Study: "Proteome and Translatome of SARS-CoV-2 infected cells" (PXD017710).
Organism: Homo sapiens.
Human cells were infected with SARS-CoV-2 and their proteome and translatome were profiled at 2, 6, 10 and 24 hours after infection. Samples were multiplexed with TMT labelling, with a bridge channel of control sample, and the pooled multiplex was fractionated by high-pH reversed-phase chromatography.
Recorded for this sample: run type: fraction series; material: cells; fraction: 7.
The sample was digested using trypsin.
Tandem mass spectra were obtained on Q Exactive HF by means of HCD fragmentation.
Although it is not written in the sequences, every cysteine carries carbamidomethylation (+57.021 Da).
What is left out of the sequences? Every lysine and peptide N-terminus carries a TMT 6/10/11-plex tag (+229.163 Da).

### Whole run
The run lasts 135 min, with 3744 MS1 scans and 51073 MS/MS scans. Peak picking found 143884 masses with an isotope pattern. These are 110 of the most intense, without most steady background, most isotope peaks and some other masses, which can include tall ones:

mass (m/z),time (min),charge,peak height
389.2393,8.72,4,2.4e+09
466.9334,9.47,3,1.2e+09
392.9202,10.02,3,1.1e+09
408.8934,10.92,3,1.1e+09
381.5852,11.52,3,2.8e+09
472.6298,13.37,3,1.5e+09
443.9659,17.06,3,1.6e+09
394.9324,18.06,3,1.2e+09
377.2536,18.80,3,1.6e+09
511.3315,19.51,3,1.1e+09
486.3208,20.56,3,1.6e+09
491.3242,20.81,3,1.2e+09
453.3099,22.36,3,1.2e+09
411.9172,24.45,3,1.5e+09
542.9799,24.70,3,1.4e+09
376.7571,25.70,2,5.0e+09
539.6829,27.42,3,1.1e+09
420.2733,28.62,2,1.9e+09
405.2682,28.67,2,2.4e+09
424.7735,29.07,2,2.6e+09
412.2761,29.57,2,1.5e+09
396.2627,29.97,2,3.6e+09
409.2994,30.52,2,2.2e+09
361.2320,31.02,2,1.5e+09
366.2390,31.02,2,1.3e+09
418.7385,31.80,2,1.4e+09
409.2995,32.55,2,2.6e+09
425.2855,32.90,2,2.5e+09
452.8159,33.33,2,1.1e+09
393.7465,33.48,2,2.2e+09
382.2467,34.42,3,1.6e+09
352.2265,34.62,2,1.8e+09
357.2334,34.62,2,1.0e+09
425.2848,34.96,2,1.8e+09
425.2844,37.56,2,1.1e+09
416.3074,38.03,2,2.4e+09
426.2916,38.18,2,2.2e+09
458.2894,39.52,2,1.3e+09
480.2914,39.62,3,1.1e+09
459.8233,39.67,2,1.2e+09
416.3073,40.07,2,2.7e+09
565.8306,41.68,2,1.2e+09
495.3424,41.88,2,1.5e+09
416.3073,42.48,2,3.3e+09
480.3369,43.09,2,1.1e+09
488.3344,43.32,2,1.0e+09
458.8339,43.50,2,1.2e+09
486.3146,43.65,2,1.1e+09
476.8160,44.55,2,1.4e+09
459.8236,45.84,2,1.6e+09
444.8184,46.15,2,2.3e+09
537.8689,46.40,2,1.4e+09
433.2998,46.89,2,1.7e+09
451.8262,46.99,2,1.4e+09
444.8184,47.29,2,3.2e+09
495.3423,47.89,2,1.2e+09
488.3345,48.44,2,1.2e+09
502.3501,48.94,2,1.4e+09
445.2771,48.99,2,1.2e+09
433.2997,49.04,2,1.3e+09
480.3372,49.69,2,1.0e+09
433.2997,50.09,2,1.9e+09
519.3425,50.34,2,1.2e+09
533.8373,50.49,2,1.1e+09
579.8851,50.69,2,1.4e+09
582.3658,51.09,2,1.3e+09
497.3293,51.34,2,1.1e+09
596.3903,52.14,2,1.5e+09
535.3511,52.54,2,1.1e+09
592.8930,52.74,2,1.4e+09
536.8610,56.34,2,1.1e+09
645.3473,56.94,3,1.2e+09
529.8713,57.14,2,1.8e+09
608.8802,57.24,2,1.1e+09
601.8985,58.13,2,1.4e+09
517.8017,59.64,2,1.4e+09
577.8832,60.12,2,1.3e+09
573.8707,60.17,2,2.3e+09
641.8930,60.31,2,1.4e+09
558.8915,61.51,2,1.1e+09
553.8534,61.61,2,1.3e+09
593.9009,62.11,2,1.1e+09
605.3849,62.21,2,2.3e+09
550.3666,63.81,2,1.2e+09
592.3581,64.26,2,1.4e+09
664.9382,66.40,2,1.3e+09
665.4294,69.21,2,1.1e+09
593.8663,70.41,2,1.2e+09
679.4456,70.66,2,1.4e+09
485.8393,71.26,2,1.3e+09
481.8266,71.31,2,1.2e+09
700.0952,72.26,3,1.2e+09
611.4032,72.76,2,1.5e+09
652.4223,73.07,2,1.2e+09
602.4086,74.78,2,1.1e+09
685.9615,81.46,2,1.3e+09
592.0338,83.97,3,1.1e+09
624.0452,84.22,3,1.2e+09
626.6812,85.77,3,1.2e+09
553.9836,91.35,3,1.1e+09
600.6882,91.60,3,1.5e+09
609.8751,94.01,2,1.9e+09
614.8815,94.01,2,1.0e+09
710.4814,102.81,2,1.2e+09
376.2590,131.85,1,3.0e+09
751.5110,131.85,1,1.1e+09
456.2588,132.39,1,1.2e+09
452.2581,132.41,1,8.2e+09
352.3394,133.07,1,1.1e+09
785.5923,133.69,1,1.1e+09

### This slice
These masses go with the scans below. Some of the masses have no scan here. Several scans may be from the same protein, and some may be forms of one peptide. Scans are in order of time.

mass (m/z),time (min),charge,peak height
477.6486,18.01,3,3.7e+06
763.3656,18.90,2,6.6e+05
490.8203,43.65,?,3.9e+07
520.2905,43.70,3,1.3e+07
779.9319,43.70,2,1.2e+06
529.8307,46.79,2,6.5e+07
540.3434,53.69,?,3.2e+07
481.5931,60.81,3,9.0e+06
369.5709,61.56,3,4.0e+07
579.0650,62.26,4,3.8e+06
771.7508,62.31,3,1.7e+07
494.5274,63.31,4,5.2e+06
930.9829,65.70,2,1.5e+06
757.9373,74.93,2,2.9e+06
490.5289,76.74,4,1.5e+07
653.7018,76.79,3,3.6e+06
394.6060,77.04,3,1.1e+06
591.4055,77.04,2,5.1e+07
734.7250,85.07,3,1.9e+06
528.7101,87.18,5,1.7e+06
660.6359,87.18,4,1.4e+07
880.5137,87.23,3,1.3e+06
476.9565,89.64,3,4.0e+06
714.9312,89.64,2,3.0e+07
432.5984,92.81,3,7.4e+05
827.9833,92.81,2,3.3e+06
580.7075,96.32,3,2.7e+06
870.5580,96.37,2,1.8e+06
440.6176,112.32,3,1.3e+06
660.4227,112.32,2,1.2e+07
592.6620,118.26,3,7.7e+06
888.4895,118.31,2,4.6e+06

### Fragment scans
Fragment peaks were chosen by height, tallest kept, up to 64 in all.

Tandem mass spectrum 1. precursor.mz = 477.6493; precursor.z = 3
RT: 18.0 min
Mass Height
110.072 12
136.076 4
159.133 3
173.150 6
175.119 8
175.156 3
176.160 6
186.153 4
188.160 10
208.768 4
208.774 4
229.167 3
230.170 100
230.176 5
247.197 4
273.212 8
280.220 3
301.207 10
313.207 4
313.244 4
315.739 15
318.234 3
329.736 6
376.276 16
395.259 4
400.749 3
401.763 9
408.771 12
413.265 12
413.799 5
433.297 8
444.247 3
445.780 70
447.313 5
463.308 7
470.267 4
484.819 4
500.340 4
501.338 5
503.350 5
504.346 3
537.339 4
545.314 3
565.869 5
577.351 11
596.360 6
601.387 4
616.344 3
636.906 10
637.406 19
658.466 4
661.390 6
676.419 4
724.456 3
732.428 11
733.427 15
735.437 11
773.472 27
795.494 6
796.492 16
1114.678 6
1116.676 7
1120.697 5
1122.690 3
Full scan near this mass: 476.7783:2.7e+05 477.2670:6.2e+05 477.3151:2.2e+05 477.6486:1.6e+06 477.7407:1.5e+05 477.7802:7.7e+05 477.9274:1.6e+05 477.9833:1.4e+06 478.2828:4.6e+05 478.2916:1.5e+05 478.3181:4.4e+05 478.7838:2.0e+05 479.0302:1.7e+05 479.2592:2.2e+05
Annotated peaks: 376.276 is y1 +K; 463.308 is y2 +S; 577.351 is y3 +N; 676.419 is y4 +V; 773.472 is y5 +P; 565.869 is y6(2+) +K; 301.207 is b1 +A; 658.466 is b2 +K; 329.736 is b2(2+); 484.819 is b5(2+) +PVN; 273.212 is a1; 230.170 is cleaved tag
Candidates, best first:
1. AKPVNSK (confidence 99%)
Source protein: Fatty acid CoA ligase Acsl3 (ACSL3, O95573)

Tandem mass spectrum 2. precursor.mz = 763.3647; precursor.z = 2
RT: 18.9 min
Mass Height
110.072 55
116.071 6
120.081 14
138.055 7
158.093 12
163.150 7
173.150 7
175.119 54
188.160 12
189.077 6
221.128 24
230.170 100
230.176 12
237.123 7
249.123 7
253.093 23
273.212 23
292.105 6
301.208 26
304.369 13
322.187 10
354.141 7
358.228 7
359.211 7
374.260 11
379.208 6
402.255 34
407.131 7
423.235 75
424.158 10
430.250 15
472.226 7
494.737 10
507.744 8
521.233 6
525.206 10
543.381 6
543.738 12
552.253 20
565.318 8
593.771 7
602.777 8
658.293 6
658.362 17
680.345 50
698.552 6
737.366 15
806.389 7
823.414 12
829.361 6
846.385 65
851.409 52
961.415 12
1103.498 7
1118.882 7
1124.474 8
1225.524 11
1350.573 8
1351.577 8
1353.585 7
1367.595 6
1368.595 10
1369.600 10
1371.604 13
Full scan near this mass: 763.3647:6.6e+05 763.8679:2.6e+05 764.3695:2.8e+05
Annotated peaks: 175.119 is y1 +R; 322.187 is y2 +F; 423.235 is y3 +T; 846.385 is y7; 961.415 is y8 +D; 1124.474 is y9 +Y; 1225.524 is y10 +T; 301.208 is b1 +A; 402.255 is b2 +T; 565.318 is b3 +Y; 680.345 is b4 +D; 737.366 is b5 +G; 851.409 is b6 +N; 494.737 is b7(2+) +H; 1103.498 is b8 +D; 552.253 is b8(2+); 602.777 is b9(2+) +T; 158.093 is y1-17; 521.233 is y4-17; 658.293 is y5-17; 829.361 is y7-17; 543.738 is b8-17(2+); 593.771 is b9-18(2+); 273.212 is a1; 374.260 is a2; 823.414 is a6; 221.128 is int. TF-28; 249.123 is int. TF; 253.093 is int. HD; 354.141 is int. HDT; 424.158 is int. DGNH; 110.072 is immonium H; 120.081 is immonium F; 230.170 is cleaved tag
Candidates, best first:
1. ATYDGNHDTFR (confidence 99%)
Source protein: ER lumen protein-retaining receptor 2 (KDELR2, P33947) (or a close relative)

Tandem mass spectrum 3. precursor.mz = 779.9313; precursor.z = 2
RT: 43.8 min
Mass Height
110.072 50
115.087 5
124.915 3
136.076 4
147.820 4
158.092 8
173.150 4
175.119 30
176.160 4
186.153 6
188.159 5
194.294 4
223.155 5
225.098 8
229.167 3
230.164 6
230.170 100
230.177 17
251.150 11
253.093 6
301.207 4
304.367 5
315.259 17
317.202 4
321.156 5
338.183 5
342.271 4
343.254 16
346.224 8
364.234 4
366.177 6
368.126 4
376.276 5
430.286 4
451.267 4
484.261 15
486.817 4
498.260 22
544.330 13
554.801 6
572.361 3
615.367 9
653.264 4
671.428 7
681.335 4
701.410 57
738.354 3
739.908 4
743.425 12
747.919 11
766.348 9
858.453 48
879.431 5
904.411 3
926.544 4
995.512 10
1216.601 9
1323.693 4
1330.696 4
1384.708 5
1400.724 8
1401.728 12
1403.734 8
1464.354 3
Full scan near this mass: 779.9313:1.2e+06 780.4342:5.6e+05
Annotated peaks: 175.119 is y1 +R; 338.183 is y2 +Y; 451.267 is y3 +L; 701.410 is y5 +HL; 1216.601 is y10; 343.254 is b1 +I; 430.286 is b2 +S; 544.330 is b3 +N; 615.367 is b4 +A; 743.425 is b5 +Q; 858.453 is b6 +D; 995.512 is b7 +H; 498.260 is b7(2+); 554.801 is b8(2+) +L; 158.092 is y1-17; 321.156 is y2-17; 315.259 is a1; 223.155 is int. HL-28; 225.098 is int. DH-28; 251.150 is int. HL; 253.093 is int. DH; 364.234 is int. HLL; 366.177 is int. DHL; 110.072 is immonium H; 136.076 is immonium Y; 230.170 is cleaved tag
Candidates, best first:
1. ISNAQDHLLYR (confidence 99%)
Source protein: TLC domain-containing protein 1 (TLCD1, Q96CP7)

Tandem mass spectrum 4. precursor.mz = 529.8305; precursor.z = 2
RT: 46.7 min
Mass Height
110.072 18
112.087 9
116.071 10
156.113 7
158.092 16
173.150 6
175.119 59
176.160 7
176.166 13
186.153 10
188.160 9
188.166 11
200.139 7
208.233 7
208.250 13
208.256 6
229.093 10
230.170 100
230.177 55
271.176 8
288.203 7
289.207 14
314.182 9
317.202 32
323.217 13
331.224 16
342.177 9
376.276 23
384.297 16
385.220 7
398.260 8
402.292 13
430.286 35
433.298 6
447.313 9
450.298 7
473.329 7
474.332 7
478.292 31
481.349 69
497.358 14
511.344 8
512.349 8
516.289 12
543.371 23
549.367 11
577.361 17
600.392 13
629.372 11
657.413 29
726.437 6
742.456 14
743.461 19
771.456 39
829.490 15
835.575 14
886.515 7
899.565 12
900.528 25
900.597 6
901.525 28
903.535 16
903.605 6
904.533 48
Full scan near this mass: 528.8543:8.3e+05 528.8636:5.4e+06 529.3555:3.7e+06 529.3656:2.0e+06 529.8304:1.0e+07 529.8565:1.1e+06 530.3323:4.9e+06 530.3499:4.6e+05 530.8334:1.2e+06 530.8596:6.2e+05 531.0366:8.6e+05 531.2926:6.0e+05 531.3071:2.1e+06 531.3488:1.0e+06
Annotated peaks: 175.119 is y1 +R; 288.203 is y2 +I; 516.289 is y5 +GGN; 629.372 is y6 +L; 742.456 is y7 +L; 317.202 is b1 +S; 430.286 is b2 +L; 543.371 is b3 +L; 600.392 is b4 +G; 657.413 is b5 +G; 771.456 is b6 +N; 158.092 is y1-17; 271.176 is y2-17; 385.220 is y3-17; 289.207 is a1; 402.292 is a2; 743.461 is a6; 229.093 is int. GGN; 342.177 is int. LGGN; 112.087 is immonium R-17; 230.170 is cleaved tag
Candidates, best first:
1. SLLGGNIR (confidence 99%)
Source protein: Fatty acid CoA ligase Acsl3 (ACSL3, O95573)

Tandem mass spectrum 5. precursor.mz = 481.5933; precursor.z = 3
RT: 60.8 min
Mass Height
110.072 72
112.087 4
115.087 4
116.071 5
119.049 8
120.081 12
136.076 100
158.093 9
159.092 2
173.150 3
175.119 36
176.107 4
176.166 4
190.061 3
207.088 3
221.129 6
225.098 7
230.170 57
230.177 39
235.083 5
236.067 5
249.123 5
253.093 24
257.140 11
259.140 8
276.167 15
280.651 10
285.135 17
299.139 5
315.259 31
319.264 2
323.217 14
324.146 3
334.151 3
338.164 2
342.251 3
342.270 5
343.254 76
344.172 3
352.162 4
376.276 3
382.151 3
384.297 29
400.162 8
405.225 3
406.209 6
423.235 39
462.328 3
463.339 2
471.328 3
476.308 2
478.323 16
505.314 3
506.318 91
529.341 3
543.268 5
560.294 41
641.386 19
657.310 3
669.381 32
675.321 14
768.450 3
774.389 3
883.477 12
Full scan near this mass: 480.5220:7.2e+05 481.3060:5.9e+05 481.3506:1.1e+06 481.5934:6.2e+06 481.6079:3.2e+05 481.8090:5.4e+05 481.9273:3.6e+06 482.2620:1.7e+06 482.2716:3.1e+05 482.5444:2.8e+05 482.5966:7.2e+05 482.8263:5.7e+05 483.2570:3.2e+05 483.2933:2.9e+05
Annotated peaks: 175.119 is y1 +R; 276.167 is y2 +T; 423.235 is y3 +F; 560.294 is y4 +H; 280.651 is y4(2+); 675.321 is y5 +D; 338.164 is y5(2+); 774.389 is y6 +V; 343.254 is b1 +I; 506.318 is b2 +Y; 669.381 is b3 +Y; 768.450 is b4 +V; 883.477 is b5 +D; 158.093 is y1-17; 259.140 is y2-17; 405.225 is y3-18; 406.209 is y3-17; 543.268 is y4-17; 657.310 is y5-18; 315.259 is a1; 478.323 is a2; 641.386 is a3; 221.129 is int. FT-28; 225.098 is int. DH-28; 249.123 is int. FT; 253.093 is int. DH; 257.140 is int. HF-28; 285.135 is int. HF; 352.162 is int. VDH; 400.162 is int. DHF; 110.072 is immonium H; 112.087 is immonium R-17; 120.081 is immonium F; 136.076 is immonium Y; 230.170 is cleaved tag
Candidates, best first:
1. IYYVDHFTR (confidence 99%)
Source protein: E3 ubiquitin-protein ligase Itchy homolog (ITCH, Q96J02)

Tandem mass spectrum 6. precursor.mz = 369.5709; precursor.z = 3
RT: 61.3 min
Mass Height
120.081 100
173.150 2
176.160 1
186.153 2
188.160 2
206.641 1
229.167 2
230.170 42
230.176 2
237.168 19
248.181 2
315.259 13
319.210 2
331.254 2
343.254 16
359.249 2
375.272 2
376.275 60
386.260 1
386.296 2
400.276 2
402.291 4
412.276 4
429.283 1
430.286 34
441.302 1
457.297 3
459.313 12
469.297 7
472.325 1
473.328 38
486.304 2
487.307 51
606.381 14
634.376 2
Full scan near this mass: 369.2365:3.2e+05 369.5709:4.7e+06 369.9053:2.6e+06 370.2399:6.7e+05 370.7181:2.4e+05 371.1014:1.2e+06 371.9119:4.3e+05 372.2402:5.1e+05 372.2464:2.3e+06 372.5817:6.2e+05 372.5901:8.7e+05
Annotated peaks: none made
Candidates, best first: no peptide assigned

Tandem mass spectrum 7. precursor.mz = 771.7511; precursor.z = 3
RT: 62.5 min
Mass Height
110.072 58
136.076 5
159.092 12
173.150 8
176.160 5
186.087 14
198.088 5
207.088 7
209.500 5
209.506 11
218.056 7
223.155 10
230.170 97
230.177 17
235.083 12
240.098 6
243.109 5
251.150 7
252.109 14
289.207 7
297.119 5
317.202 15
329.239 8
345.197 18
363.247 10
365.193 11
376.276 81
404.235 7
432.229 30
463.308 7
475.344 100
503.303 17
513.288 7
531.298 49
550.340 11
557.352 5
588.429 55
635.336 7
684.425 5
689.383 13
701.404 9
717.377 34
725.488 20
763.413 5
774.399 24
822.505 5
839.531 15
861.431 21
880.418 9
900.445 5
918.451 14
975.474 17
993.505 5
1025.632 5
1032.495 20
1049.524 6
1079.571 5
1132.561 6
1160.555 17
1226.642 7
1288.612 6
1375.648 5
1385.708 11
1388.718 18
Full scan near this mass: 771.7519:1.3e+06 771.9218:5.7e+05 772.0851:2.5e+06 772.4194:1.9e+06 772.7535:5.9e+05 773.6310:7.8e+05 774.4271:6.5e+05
Annotated peaks: 376.276 is y1 +K; 475.344 is y2 +V; 588.429 is y3 +L; 725.488 is y4 +H; 363.247 is y4(2+); 839.531 is y5 +N; 1025.632 is y7 +SV; 345.197 is b1 +D; 432.229 is b2 +S; 531.298 is b3 +V; 717.377 is b4 +W; 774.399 is b5 +G; 861.431 is b6 +S; 918.451 is b7 +G; 975.474 is b8 +G; 1032.495 is b9 +G; 1160.555 is b10 +Q; 1288.612 is b11 +Q; 1375.648 is b12 +S; 822.505 is y5-17; 513.288 is b3-18; 900.445 is b7-18; 317.202 is a1; 404.235 is a2; 503.303 is a3; 689.383 is a4; 1132.561 is a10; 186.087 is int. GQ; 223.155 is int. HL-28; 243.109 is int. GGQ; 251.150 is int. HL; 252.109 is int. NH; 365.193 is int. NHL; 110.072 is immonium H; 159.092 is immonium W; 230.170 is cleaved tag
Candidates, best first:
1. DSVWGSGGGQQSVNHLVK (confidence 99%)
Source protein: Programmed cell death protein 4 (PDCD4, Q53EL6)
Probable second peptide in the scan: SFGGGMNLSSK, charge 2, m/z 771.92; its peaks: 463.308 is y2; 550.340 is y3; 635.336 is b5; 880.418 is b7; 993.505 is b8; 1079.571 is y9; 1226.642 is y10

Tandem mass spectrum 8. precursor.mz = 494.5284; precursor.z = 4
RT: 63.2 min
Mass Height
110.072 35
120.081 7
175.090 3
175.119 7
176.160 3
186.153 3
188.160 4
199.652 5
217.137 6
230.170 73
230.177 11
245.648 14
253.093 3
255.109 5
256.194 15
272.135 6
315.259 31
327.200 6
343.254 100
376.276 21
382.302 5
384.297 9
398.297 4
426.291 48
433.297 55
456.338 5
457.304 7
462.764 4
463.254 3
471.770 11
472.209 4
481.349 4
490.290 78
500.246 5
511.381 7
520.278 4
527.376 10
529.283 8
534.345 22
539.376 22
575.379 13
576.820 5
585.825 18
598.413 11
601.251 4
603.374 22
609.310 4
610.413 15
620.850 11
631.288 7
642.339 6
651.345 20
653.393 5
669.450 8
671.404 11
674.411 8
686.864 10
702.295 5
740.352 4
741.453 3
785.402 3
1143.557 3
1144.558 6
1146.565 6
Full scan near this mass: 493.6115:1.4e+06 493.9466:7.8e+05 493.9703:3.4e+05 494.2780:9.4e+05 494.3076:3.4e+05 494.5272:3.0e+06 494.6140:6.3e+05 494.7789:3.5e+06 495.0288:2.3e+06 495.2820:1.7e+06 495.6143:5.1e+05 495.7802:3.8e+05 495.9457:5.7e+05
Annotated peaks: 376.276 is y1 +K; 433.297 is y2 +G; 534.345 is y3 +T; 671.404 is y4 +H; 471.770 is y6(2+) +RD; 529.283 is y7(2+) +D; 585.825 is y8(2+) +L; 651.345 is y9(2+) +M; 686.864 is y10(2+) +A; 343.254 is b1 +I; 490.290 is b2 +M(ox); 603.374 is b3 +I; 674.411 is b4 +A; 653.393 is y4-18; 327.200 is y4-18(2+); 462.764 is y6-18(2+); 463.254 is y6-17(2+); 520.278 is y7-18(2+); 576.820 is y8-18(2+); 642.339 is y9-18(2+); 426.291 is b2-64; 539.376 is b3-64; 610.413 is b4-64; 741.453 is b5-64; 315.259 is a1; 575.379 is a3; 253.093 is int. DH; 272.135 is int. DR; 500.246 is int. LDRD; 110.072 is immonium H; 230.170 is cleaved tag
Candidates, best first:
1. IM(ox)IAMLDRDHTGK (confidence 99%)
Source protein: Grancalcin (GCA, P28676)

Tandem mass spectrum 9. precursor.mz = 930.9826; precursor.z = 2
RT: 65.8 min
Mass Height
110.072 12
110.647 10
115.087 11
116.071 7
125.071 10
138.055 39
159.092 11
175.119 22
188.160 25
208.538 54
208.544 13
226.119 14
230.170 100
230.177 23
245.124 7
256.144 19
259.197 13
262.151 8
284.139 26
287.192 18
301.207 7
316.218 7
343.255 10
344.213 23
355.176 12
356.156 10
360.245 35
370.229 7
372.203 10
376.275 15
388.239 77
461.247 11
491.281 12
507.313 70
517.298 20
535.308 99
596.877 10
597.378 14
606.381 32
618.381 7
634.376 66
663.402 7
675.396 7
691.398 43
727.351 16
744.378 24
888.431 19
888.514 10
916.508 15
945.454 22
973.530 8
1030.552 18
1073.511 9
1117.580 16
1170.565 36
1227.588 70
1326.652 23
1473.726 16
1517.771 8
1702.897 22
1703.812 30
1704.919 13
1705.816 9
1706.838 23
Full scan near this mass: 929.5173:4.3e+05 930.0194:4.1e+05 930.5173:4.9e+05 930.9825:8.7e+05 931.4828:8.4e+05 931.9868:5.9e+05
Annotated peaks: 175.119 is y1 +R; 262.151 is y2 +S; 461.247 is y4 +AQ; 744.378 is y6 +PW; 888.431 is y8 +GS; 945.454 is y9 +G; 1073.511 is y10 +Q; 1170.565 is y11 +P; 1227.588 is y12 +G; 1326.652 is y13 +V; 1473.726 is y14 +F; 287.192 is b1 +G; 388.239 is b2 +T; 535.308 is b3 +F; 634.376 is b4 +V; 691.398 is b5 +G; 916.508 is b7 +PQ; 973.530 is b8 +G; 1030.552 is b9 +G; 1117.580 is b10 +S; 245.124 is y2-17; 372.203 is y3-18; 727.351 is y6-17; 370.229 is b2-18; 517.298 is b3-18; 259.197 is a1; 360.245 is a2; 507.313 is a3; 606.381 is a4; 663.402 is a5; 888.514 is a7; 226.119 is int. PQ; 256.144 is int. PW-28; 284.139 is int. PW; 355.176 is int. PWA; 159.092 is immonium W; 230.170 is cleaved tag
Candidates, best first:
1. GTFVGPQGGSPWAQSR (confidence 99%)
Source protein: Protein FAM83G (FAM83G, A6ND36)

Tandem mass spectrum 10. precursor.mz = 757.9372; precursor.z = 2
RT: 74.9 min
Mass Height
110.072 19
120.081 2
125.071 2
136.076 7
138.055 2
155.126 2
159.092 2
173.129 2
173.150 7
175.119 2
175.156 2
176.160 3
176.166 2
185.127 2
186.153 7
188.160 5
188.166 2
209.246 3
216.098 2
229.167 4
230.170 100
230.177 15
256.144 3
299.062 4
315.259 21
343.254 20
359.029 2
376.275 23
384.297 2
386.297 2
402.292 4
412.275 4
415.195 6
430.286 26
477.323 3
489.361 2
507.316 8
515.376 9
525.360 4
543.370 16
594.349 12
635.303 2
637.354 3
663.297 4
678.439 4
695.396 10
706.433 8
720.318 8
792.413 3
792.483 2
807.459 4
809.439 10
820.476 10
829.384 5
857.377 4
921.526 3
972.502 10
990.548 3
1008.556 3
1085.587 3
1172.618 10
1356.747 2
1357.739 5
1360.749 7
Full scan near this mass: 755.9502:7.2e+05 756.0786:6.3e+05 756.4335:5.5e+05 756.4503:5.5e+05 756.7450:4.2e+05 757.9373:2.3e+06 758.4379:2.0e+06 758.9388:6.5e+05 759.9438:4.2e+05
Annotated peaks: 376.275 is y1 +K; 507.316 is y2 +M; 594.349 is y3 +S; 695.396 is y4 +T; 809.439 is y5 +N; 972.502 is y6 +Y; 1085.587 is y7 +L; 1172.618 is y8 +S; 343.254 is b1 +I; 430.286 is b2 +S; 543.370 is b3 +L; 706.433 is b4 +Y; 820.476 is b5 +N; 921.526 is b6 +T; 1008.556 is b7 +S; 792.413 is y5-17; 412.275 is b2-18; 525.360 is b3-18; 990.548 is b7-18; 315.259 is a1; 402.292 is a2; 515.376 is a3; 678.439 is a4; 792.483 is a5; 216.098 is int. NT; 136.076 is immonium Y; 230.170 is cleaved tag
Candidates, best first:
1. ISLYNTSMK (confidence 99%)
Source protein: ER lumen protein-retaining receptor 2 (KDELR2, P33947)

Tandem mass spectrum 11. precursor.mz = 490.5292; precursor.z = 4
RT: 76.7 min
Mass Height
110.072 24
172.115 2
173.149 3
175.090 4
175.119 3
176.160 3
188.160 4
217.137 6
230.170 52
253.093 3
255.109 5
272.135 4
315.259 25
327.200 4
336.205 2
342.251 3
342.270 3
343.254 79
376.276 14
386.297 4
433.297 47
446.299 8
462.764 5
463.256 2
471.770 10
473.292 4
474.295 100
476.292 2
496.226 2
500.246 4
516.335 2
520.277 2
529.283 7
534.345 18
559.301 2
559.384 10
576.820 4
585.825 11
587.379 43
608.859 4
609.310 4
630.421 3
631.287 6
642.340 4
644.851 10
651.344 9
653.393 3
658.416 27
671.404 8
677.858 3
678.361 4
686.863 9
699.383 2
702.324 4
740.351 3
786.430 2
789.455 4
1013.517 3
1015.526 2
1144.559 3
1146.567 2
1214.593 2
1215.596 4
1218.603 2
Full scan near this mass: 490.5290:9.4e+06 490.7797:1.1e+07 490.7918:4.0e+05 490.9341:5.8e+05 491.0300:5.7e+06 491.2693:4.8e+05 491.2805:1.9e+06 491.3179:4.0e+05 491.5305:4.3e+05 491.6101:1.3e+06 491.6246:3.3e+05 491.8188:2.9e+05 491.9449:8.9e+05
Relative to scan 8, this peptide measures about 16.00 Da lighter. Shared peaks include scan 8's y2, y3, y4, y6(2+), y7(2+), y8(2+), y9(2+) and y10(2+). Shifted by that mass: that scan's b2 to 474.295, b3 to 587.379, b4 to 658.416.
Annotated peaks: 376.276 is y1 +K; 433.297 is y2 +G; 534.345 is y3 +T; 671.404 is y4 +H; 336.205 is y4(2+); 786.430 is y5 +D; 471.770 is y6(2+) +R; 529.283 is y7(2+) +D; 585.825 is y8(2+) +L; 651.344 is y9(2+) +M; 686.863 is y10(2+) +A; 343.254 is b1 +I; 474.295 is b2 +M; 587.379 is b3 +I; 658.416 is b4 +A; 789.455 is b5 +M; 644.851 is b9(2+); 516.335 is y3-18; 653.393 is y4-18; 327.200 is y4-18(2+); 462.764 is y6-18(2+); 463.256 is y6-17(2+); 520.277 is y7-18(2+); 576.820 is y8-18(2+); 642.340 is y9-18(2+); 677.858 is y10-18(2+); 315.259 is a1; 446.299 is a2; 559.384 is a3; 630.421 is a4; 253.093 is int. DH; 272.135 is int. DR; 500.246 is int. LDRD; 110.072 is immonium H; 230.170 is cleaved tag; 678.361 is y10-18(2+) 13C
Candidates, best first:
1. IMIAMLDRDHTGK (confidence 99%)
Source protein: Grancalcin (GCA, P28676)

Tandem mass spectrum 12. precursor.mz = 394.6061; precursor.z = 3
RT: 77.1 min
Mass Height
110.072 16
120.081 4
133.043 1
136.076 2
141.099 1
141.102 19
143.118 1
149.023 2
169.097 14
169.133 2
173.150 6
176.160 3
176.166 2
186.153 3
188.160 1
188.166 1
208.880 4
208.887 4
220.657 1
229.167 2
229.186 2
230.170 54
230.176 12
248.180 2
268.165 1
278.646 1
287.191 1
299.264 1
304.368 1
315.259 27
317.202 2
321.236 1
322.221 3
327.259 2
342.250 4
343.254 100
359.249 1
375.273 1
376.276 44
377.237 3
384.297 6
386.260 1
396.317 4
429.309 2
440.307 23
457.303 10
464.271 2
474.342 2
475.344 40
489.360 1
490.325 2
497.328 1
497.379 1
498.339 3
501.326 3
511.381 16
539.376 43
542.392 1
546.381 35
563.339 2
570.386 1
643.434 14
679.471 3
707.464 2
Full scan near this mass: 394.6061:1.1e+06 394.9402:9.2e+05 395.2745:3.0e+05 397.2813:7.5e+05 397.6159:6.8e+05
Annotated peaks: 376.276 is y1 +K; 475.344 is y2 +V; 546.381 is y3 +A; 643.434 is y4 +P; 322.221 is y4(2+); 343.254 is b1 +L; 440.307 is b2 +P; 539.376 is b3 +V; 707.464 is b5 +PA; 359.249 is y1-17; 315.259 is a1; 511.381 is a3; 679.471 is a5; 141.102 is int. PA-28; 169.097 is int. PA; 268.165 is int. VPA; 230.170 is cleaved tag
Candidates, best first:
1. LPVPAVK (confidence 99%)
Source protein: Carnitine O-palmitoyltransferase 1, liver isoform (CPT1A, P50416)

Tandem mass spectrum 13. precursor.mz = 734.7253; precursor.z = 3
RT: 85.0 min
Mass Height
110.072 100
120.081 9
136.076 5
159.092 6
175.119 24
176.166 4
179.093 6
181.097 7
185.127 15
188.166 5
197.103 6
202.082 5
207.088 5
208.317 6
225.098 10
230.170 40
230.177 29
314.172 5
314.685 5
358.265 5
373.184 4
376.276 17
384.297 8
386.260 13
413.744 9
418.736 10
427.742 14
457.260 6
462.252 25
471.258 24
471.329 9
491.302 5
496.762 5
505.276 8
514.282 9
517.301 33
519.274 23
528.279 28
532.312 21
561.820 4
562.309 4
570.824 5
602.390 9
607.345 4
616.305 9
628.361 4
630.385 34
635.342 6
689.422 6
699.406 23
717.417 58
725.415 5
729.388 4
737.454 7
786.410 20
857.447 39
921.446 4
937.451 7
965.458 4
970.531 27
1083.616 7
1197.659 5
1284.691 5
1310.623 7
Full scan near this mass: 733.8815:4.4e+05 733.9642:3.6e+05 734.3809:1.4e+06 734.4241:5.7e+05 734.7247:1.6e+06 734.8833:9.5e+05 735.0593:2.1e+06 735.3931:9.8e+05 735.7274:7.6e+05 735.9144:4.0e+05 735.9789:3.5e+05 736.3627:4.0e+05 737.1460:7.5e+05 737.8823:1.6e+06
Annotated peaks: 175.119 is y1 +R; 921.446 is y9; 386.260 is b2 +GV; 517.301 is b3 +M; 630.385 is b4 +I; 717.417 is b5 +S; 427.742 is b6(2+) +H; 471.258 is b7(2+) +S; 528.279 is b8(2+) +N; 616.305 is y6-64; 729.388 is y7-64; 786.410 is y8-64; 857.447 is y9-64; 970.531 is y10-64; 1083.616 is y11-64; 1197.659 is y12-64; 1284.691 is y13-64; 699.406 is b5-18; 418.736 is b6-18(2+); 462.252 is b7-18(2+); 519.274 is b8-18(2+); 358.265 is a2; 602.390 is a4; 689.422 is a5; 185.127 is int. IA; 197.103 is int. SH-28; 202.082 is int. SN; 207.088 is int. SH-18; 225.098 is int. SH; 110.072 is immonium H; 230.170 is cleaved tag
Candidates, best first:
1. GVMISHSNIIAGITGM(ox)AER (confidence 99%)
Source protein: Fatty acid CoA ligase Acsl3 (ACSL3, O95573)

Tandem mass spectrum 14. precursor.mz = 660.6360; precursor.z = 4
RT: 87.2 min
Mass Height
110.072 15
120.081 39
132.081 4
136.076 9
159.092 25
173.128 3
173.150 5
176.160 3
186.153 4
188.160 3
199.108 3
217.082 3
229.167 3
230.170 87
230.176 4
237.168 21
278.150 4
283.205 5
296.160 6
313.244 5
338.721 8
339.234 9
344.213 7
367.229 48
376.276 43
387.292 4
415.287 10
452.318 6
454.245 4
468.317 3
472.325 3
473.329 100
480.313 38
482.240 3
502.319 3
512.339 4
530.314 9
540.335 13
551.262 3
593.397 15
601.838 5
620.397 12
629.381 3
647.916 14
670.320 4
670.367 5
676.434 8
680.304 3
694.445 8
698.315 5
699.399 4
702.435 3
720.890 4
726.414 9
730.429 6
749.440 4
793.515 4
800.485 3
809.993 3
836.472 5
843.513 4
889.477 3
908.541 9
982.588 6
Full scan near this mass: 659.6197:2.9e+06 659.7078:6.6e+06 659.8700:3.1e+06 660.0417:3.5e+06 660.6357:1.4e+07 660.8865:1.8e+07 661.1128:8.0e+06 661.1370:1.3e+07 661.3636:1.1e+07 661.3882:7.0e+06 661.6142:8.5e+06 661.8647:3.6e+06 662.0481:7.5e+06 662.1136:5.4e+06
Annotated peaks: 376.276 is y1 +K; 473.329 is y2 +P; 237.168 is y2(2+); 620.397 is y3 +F; 749.440 is y4 +E; 836.472 is y5 +S; 367.229 is b1 +H; 480.313 is b2 +I; 593.397 is b3 +I; 694.445 is b4 +T; 793.515 is b5 +V; 908.541 is b6 +D; 676.434 is b4-18; 338.721 is b4-18(2+); 800.485 is b11-18(2+); 339.234 is a1; 452.318 is a2; 199.108 is int. PT; 217.082 is int. SE; 278.150 is int. PPT-18; 296.160 is int. PPT; 387.292 is int. GK-28; 415.287 is int. GK; 482.240 is int. PPTW; 512.339 is int. GKP; 530.314 is int. DGK; 629.381 is int. VDGK; 698.315 is int. PPTWSE; 110.072 is immonium H; 120.081 is immonium F; 159.092 is immonium W; 230.170 is cleaved tag
Candidates, best first:
1. HIITVDGKPPTWSEFPK (confidence 99%)
Source protein: Fatty acid CoA ligase Acsl3 (ACSL3, O95573)

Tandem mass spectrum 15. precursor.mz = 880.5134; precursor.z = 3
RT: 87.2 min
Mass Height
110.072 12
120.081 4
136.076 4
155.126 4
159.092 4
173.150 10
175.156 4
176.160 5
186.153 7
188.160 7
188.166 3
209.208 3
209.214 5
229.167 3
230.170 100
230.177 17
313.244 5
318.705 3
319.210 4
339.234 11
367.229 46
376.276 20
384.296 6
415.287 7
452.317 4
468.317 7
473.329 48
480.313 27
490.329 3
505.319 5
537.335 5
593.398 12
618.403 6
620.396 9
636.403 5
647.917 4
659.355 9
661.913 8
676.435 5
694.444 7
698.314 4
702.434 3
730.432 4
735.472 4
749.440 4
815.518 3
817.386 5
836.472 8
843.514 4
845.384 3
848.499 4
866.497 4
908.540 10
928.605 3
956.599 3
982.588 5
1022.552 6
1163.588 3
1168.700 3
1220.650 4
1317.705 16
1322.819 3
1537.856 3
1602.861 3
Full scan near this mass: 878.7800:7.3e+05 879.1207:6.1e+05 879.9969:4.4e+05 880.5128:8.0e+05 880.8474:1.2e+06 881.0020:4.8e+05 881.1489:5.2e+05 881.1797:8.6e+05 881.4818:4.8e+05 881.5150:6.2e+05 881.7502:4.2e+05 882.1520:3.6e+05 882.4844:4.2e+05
The same neutral mass as scan 14, in a different charge state and at about the same time. Shared peaks include that scan's b3, b4, b6, y1, y2, y3, y4 and y5.
Annotated peaks: 376.276 is y1 +K; 473.329 is y2 +P; 620.396 is y3 +F; 749.440 is y4 +E; 836.472 is y5 +S; 1022.552 is y6 +W; 1220.650 is y8 +PT; 1317.705 is y9 +P; 659.355 is y9(2+); 866.497 is y11(2+) +GK; 367.229 is b1 +H; 480.313 is b2 +I; 593.398 is b3 +I; 694.444 is b4 +T; 908.540 is b6 +VD; 1322.819 is b8 +GK; 661.913 is b8(2+); 676.435 is b4-18; 339.234 is a1; 452.317 is a2; 415.287 is int. GK; 698.314 is int. PPTWSE; 110.072 is immonium H; 120.081 is immonium F; 159.092 is immonium W; 230.170 is cleaved tag
Candidates, best first:
1. HIITVDGKPPTWSEFPK (confidence 99%)
Source protein: Fatty acid CoA ligase Acsl3 (ACSL3, O95573)

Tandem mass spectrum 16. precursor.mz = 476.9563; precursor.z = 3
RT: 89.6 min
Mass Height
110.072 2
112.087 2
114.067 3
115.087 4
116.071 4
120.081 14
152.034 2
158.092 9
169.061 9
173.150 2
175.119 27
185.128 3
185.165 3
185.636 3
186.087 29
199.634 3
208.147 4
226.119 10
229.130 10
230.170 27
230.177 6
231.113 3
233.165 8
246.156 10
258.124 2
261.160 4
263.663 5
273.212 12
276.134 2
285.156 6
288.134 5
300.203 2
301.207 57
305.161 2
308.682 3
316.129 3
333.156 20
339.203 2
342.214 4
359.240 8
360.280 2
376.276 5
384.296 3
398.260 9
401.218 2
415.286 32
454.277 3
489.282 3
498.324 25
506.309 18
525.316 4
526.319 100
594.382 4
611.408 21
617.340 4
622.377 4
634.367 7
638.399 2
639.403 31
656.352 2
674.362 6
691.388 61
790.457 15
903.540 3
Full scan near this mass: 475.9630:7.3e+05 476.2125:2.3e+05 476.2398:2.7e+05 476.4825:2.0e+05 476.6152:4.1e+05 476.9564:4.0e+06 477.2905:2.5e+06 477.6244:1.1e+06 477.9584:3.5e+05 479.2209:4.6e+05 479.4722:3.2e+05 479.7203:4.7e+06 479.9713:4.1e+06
Annotated peaks: 175.119 is y1 +R; 246.156 is y2 +A; 359.240 is y3 +I; 506.309 is y4 +F; 634.367 is y5 +Q; 691.388 is y6 +G; 790.457 is y7 +V; 903.540 is y8 +L; 301.207 is b1 +A; 398.260 is b2 +P; 526.319 is b3 +Q; 639.403 is b4 +L; 158.092 is y1-17; 229.130 is y2-17; 342.214 is y3-17; 489.282 is y4-17; 617.340 is y5-17; 674.362 is y6-17; 622.377 is b4-17; 273.212 is a1; 498.324 is a3; 611.408 is a4; 185.128 is int. IA; 186.087 is int. GQ; 226.119 is int. PQ; 233.165 is int. FI-28; 261.160 is int. FI; 276.134 is int. QF; 285.156 is int. VGQ; 333.156 is int. GQF; 339.203 is int. PQL; 112.087 is immonium R-17; 120.081 is immonium F; 230.170 is cleaved tag
Candidates, best first:
1. APQLVGQFIAR (confidence 99%)
Source protein: Programmed cell death protein 4 (PDCD4, Q53EL6)

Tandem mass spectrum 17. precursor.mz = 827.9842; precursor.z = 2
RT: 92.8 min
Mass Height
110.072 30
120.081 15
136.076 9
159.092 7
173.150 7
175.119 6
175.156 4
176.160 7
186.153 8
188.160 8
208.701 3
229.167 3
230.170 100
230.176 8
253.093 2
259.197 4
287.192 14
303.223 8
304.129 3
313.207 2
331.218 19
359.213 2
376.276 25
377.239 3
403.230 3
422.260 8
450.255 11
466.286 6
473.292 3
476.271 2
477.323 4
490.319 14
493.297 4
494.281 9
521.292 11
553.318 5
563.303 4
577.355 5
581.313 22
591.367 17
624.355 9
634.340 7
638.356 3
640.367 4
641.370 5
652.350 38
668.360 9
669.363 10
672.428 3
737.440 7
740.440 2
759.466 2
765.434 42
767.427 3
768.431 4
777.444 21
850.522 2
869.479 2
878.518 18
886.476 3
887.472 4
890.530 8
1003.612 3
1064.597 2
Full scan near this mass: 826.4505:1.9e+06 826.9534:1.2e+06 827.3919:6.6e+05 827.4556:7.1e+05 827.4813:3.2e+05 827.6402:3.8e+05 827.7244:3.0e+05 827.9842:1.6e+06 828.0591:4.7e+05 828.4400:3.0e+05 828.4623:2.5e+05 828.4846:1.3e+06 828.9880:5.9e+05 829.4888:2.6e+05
Annotated peaks: 376.276 is y1 +K; 490.319 is y2 +N; 591.367 is y3 +T; 777.444 is y4 +W; 890.530 is y5 +I; 1003.612 is y6 +L; 331.218 is b1 +T; 494.281 is b2 +Y; 581.313 is b3 +S; 652.350 is b4 +A; 765.434 is b5 +L; 878.518 is b6 +I; 1064.597 is b7 +W; 473.292 is y2-17; 476.271 is b2-18; 563.303 is b3-18; 634.340 is b4-18; 303.223 is a1; 466.286 is a2; 553.318 is a3; 624.355 is a4; 737.440 is a5; 850.522 is a6; 136.076 is immonium Y; 159.092 is immonium W; 230.170 is cleaved tag
Candidates, best first:
1. TYSALIWTNK (confidence 99%)
Source protein: tRNA pseudouridine synthase Pus10 (PUS10, Q3MIT2)

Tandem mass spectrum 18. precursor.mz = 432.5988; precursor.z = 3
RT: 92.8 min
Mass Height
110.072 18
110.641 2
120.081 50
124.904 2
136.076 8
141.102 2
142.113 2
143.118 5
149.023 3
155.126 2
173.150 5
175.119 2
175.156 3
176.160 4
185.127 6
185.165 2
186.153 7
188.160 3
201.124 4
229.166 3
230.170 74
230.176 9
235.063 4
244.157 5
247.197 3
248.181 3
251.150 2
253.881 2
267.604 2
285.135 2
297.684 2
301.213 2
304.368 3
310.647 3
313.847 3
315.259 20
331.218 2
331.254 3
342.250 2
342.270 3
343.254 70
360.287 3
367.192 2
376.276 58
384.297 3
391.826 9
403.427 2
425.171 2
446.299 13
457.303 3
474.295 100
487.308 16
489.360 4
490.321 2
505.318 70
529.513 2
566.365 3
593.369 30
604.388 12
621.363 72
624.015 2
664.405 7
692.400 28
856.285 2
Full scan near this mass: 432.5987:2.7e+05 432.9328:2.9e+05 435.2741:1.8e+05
Annotated peaks: 376.276 is y1 +K; 505.318 is y2 +E; 604.388 is y3 +V; 343.254 is b1 +L; 474.295 is b2 +M; 621.363 is b3 +F; 692.400 is b4 +A; 487.308 is y2-18; 244.157 is y2-18(2+); 315.259 is a1; 446.299 is a2; 593.369 is a3; 664.405 is a4; 120.081 is immonium F; 230.170 is cleaved tag
Candidates, best first:
1. LMFAVEK (confidence 98%)
Source protein: Protein odr-4 homolog (ODR4, Q5SWX8)

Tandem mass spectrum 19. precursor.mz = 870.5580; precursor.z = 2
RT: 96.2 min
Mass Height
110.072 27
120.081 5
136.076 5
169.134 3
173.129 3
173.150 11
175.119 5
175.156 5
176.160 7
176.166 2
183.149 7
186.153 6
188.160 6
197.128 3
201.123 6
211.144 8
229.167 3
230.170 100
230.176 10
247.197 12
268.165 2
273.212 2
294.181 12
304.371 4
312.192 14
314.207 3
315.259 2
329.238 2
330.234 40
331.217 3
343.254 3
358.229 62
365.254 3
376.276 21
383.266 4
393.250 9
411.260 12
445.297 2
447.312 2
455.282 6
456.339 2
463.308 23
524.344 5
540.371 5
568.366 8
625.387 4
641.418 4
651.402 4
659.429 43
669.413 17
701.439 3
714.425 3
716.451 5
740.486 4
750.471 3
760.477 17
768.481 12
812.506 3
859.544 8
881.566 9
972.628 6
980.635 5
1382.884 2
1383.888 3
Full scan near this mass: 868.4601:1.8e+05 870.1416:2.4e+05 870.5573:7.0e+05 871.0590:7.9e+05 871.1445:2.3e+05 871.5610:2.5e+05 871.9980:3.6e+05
Annotated peaks: 376.276 is y1 +K; 463.308 is y2 +S; 659.429 is y4 +PV; 760.477 is y5 +T; 859.544 is y6 +V; 972.628 is y7 +I; 1382.884 is y11; 358.229 is b1 +Q; 455.282 is b2 +P; 568.366 is b3 +L; 669.413 is b4 +T; 768.481 is b5 +V; 881.566 is b6 +I; 980.635 is b7 +V; 445.297 is y2-18; 641.418 is y4-18; 651.402 is b4-18; 750.471 is b5-18; 330.234 is a1; 540.371 is a3; 740.486 is a5; 169.134 is int. PV-28; 173.129 is int. TV-28; 183.149 is int. PL-28; 197.128 is int. PV; 201.123 is int. TV; 211.144 is int. PL; 294.181 is int. PLT-18; 312.192 is int. PLT; 314.207 is int. LTV; 411.260 is int. PLTV; 524.344 is int. PLTVI; 230.170 is cleaved tag; 1383.888 is y11 13C
Candidates, best first:
1. QPLTVIVTPVSK (confidence 99%)
Source protein: E3 ubiquitin-protein ligase Itchy homolog (ITCH, Q96J02)

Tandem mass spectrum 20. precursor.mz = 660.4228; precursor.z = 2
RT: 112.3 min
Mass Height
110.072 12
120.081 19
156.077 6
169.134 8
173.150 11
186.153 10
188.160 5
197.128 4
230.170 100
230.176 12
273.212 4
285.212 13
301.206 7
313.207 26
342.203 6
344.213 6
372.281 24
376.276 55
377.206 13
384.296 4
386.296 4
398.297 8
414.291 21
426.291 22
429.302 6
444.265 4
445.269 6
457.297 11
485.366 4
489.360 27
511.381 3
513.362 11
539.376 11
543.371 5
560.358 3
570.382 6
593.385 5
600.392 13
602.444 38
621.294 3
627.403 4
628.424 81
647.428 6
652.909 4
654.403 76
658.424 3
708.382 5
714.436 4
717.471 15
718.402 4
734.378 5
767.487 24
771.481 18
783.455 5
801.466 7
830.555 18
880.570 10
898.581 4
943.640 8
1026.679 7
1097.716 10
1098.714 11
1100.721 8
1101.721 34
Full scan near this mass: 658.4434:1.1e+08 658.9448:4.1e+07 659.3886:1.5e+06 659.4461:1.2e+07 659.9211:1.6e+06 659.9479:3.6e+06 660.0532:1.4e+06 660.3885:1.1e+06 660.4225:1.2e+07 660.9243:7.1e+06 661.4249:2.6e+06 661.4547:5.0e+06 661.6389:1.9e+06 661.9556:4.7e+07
Annotated peaks: 376.276 is y1 +K; 489.360 is y2 +L; 602.444 is y3 +L; 717.471 is y4 +D; 830.555 is y5 +L; 943.640 is y6 +I; 377.206 is b1 +M(ox); 718.402 is b4 +ILD; 426.291 is b2-64; 539.376 is b3-64; 654.403 is b4-64; 767.487 is b5-64; 880.570 is b6-64; 628.424 is precursor-64(2+); 230.170 is cleaved tag
Candidates, best first:
1. M(ox)ILDLLK (confidence 90%)
2. M(ox)LLDILK (confidence 5%)
Source protein: Programmed cell death protein 4 (PDCD4, Q53EL6) (or a close relative)

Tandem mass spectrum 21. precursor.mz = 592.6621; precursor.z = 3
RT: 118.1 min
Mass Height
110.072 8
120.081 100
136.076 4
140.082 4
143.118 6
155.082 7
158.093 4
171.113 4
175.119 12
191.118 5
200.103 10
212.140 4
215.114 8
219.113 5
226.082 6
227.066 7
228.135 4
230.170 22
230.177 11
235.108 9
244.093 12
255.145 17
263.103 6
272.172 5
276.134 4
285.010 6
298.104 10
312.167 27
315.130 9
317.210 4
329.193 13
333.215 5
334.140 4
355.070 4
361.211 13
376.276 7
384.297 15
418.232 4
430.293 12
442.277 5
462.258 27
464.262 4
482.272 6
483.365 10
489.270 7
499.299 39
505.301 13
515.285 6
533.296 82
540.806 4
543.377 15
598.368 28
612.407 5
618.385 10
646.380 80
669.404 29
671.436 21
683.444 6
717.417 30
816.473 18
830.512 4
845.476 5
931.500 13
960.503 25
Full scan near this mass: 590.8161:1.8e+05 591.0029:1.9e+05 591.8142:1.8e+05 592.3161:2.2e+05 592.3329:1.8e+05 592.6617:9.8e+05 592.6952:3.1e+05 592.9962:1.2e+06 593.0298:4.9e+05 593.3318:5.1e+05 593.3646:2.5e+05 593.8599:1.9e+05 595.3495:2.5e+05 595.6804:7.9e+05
Annotated peaks: 175.119 is y1 +R; 272.172 is y2 +P; 329.193 is y3 +G; 442.277 is y4 +L; 499.299 is y5 +G; 598.368 is y6 +V; 669.404 is y7 +A; 816.473 is y8 +F; 931.500 is y9 +D; 361.211 is b1 +M; 462.258 is b2 +T; 533.296 is b3 +A; 646.380 is b4 +L; 717.417 is b5 +A; 845.476 is b6 +Q; 960.503 is b7 +D; 158.093 is y1-17; 255.145 is y2-17; 312.167 is y3-17; 482.272 is y5-17; 515.285 is b3-18; 333.215 is a1; 505.301 is a3; 618.385 is a4; 143.118 is int. AV-28; 155.082 is int. GP; 171.113 is int. AV; 191.118 is int. FA-28; 200.103 is int. AQ; 219.113 is int. FA; 228.135 is int. AVG; 235.108 is int. DF-28; 244.093 is int. QD; 263.103 is int. DF; 315.130 is int. AQD; 334.140 is int. DFA; 120.081 is immonium F; 230.170 is cleaved tag
Candidates, best first:
1. MTALAQDFAVGLGPR (confidence 99%)
Source protein: Carnitine O-palmitoyltransferase 1, liver isoform (CPT1A, P50416)

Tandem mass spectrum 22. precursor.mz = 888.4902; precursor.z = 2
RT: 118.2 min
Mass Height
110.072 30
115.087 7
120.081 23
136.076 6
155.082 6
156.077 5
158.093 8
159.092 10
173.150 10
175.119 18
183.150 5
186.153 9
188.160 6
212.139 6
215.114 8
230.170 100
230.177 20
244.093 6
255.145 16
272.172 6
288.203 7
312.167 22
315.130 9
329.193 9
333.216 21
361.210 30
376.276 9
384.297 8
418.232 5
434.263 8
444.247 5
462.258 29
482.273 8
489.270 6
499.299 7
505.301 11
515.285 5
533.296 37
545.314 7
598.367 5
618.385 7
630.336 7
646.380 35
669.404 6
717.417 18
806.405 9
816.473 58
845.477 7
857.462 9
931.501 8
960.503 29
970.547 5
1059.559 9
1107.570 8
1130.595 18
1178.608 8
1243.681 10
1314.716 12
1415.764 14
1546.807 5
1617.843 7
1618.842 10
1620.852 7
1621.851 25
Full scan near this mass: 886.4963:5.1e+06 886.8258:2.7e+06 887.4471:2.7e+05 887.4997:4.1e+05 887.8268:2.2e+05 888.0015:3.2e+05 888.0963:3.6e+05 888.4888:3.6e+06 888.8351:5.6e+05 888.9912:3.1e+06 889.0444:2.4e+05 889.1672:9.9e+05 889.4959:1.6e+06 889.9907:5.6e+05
The same neutral mass as scan 21, in a different charge state and at about the same time. The peaks in common include scan 21's y1, y2, y3, y5, y6, y7, y8 and y9.
Annotated peaks: 175.119 is y1 +R; 272.172 is y2 +P; 329.193 is y3 +G; 499.299 is y5 +GL; 598.367 is y6 +V; 669.404 is y7 +A; 816.473 is y8 +F; 931.501 is y9 +D; 1059.559 is y10 +Q; 1130.595 is y11 +A; 1243.681 is y12 +L; 1314.716 is y13 +A; 1415.764 is y14 +T; 361.210 is b1 +M; 462.258 is b2 +T; 533.296 is b3 +A; 646.380 is b4 +L; 717.417 is b5 +A; 845.477 is b6 +Q; 960.503 is b7 +D; 1107.570 is b8 +F; 1178.608 is b9 +A; 158.093 is y1-17; 255.145 is y2-17; 312.167 is y3-17; 482.273 is y5-17; 444.247 is b2-18; 515.285 is b3-18; 333.216 is a1; 434.263 is a2; 505.301 is a3; 618.385 is a4; 155.082 is int. GP; 244.093 is int. QD; 315.130 is int. AQD; 120.081 is immonium F; 230.170 is cleaved tag
Candidates, best first:
1. MTALAQDFAVGLGPR (confidence 99%)
Source protein: Carnitine O-palmitoyltransferase 1, liver isoform (CPT1A, P50416)

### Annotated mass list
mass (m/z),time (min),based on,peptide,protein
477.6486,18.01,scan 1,AKPVNSK,ACSL3
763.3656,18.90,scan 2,ATYDGNHDTFR,KDELR2 (or a close relative)
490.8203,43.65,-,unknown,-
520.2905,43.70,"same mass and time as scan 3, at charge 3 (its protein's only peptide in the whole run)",ISNAQDHLLYR,TLCD1 (rests on one peptide)
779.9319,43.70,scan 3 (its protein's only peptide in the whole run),ISNAQDHLLYR,TLCD1 (rests on one peptide)
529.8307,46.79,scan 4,SLLGGNIR,ACSL3
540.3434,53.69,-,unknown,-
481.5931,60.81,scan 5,IYYVDHFTR,ITCH
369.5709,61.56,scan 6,unknown,-
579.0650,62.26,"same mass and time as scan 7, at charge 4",DSVWGSGGGQQSVNHLVK,PDCD4
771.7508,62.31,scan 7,DSVWGSGGGQQSVNHLVK,PDCD4
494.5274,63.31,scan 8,IM(ox)IAMLDRDHTGK,GCA
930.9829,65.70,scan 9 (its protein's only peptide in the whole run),GTFVGPQGGSPWAQSR,FAM83G (rests on one peptide)
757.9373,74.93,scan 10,ISLYNTSMK,KDELR2
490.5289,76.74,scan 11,IMIAMLDRDHTGK,GCA
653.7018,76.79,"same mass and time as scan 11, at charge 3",IMIAMLDRDHTGK,GCA
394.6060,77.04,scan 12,LPVPAVK,CPT1A
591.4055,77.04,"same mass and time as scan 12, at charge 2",LPVPAVK,CPT1A
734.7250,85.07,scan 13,GVMISHSNIIAGITGM(ox)AER,ACSL3
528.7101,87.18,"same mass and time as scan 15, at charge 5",HIITVDGKPPTWSEFPK,ACSL3
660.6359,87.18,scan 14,HIITVDGKPPTWSEFPK,ACSL3
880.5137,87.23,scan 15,HIITVDGKPPTWSEFPK,ACSL3
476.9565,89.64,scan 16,APQLVGQFIAR,PDCD4
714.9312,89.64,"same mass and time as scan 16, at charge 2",APQLVGQFIAR,PDCD4
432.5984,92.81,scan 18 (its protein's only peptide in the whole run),LMFAVEK,ODR4 (rests on one peptide)
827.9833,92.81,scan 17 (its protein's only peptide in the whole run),TYSALIWTNK,PUS10 (rests on one peptide)
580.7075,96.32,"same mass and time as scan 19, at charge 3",QPLTVIVTPVSK,ITCH
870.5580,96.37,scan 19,QPLTVIVTPVSK,ITCH
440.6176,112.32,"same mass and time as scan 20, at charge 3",M(ox)ILDLLK,PDCD4 (or a close relative)
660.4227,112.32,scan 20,M(ox)ILDLLK,PDCD4 (or a close relative)
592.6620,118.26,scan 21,MTALAQDFAVGLGPR,CPT1A
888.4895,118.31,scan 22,MTALAQDFAVGLGPR,CPT1A

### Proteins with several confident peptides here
- Scans 1, 4, 13, 14 and 15: 4 peptides of Fatty acid CoA ligase Acsl3 (ACSL3, O95573). These scans cover residues 57-63, 233-249, 296-314 and 439-446 of its 720 residues.
- Scans 2 and 10: 2 peptides of ER lumen protein-retaining receptor 2 (KDELR2, P33947). These scans cover residues 56-64 and 84-94 of its 212 residues. 1 of the peptides could also come from a close relative.
- Scans 5 and 19: 2 peptides of E3 ubiquitin-protein ligase Itchy homolog (ITCH, Q96J02). These scans cover residues 67-78 and 374-382 of its 903 residues.
- Scans 7, 16 and 20: 3 peptides of Programmed cell death protein 4 (PDCD4, Q53EL6). These scans cover residues 257-267, 312-329 and 382-388 of its 469 residues. 1 of the peptides could also come from a close relative.
- Scans 12, 21 and 22: 2 peptides of Carnitine O-palmitoyltransferase 1, liver isoform (CPT1A, P50416). These scans cover residues 174-180 and 202-216 of its 773 residues.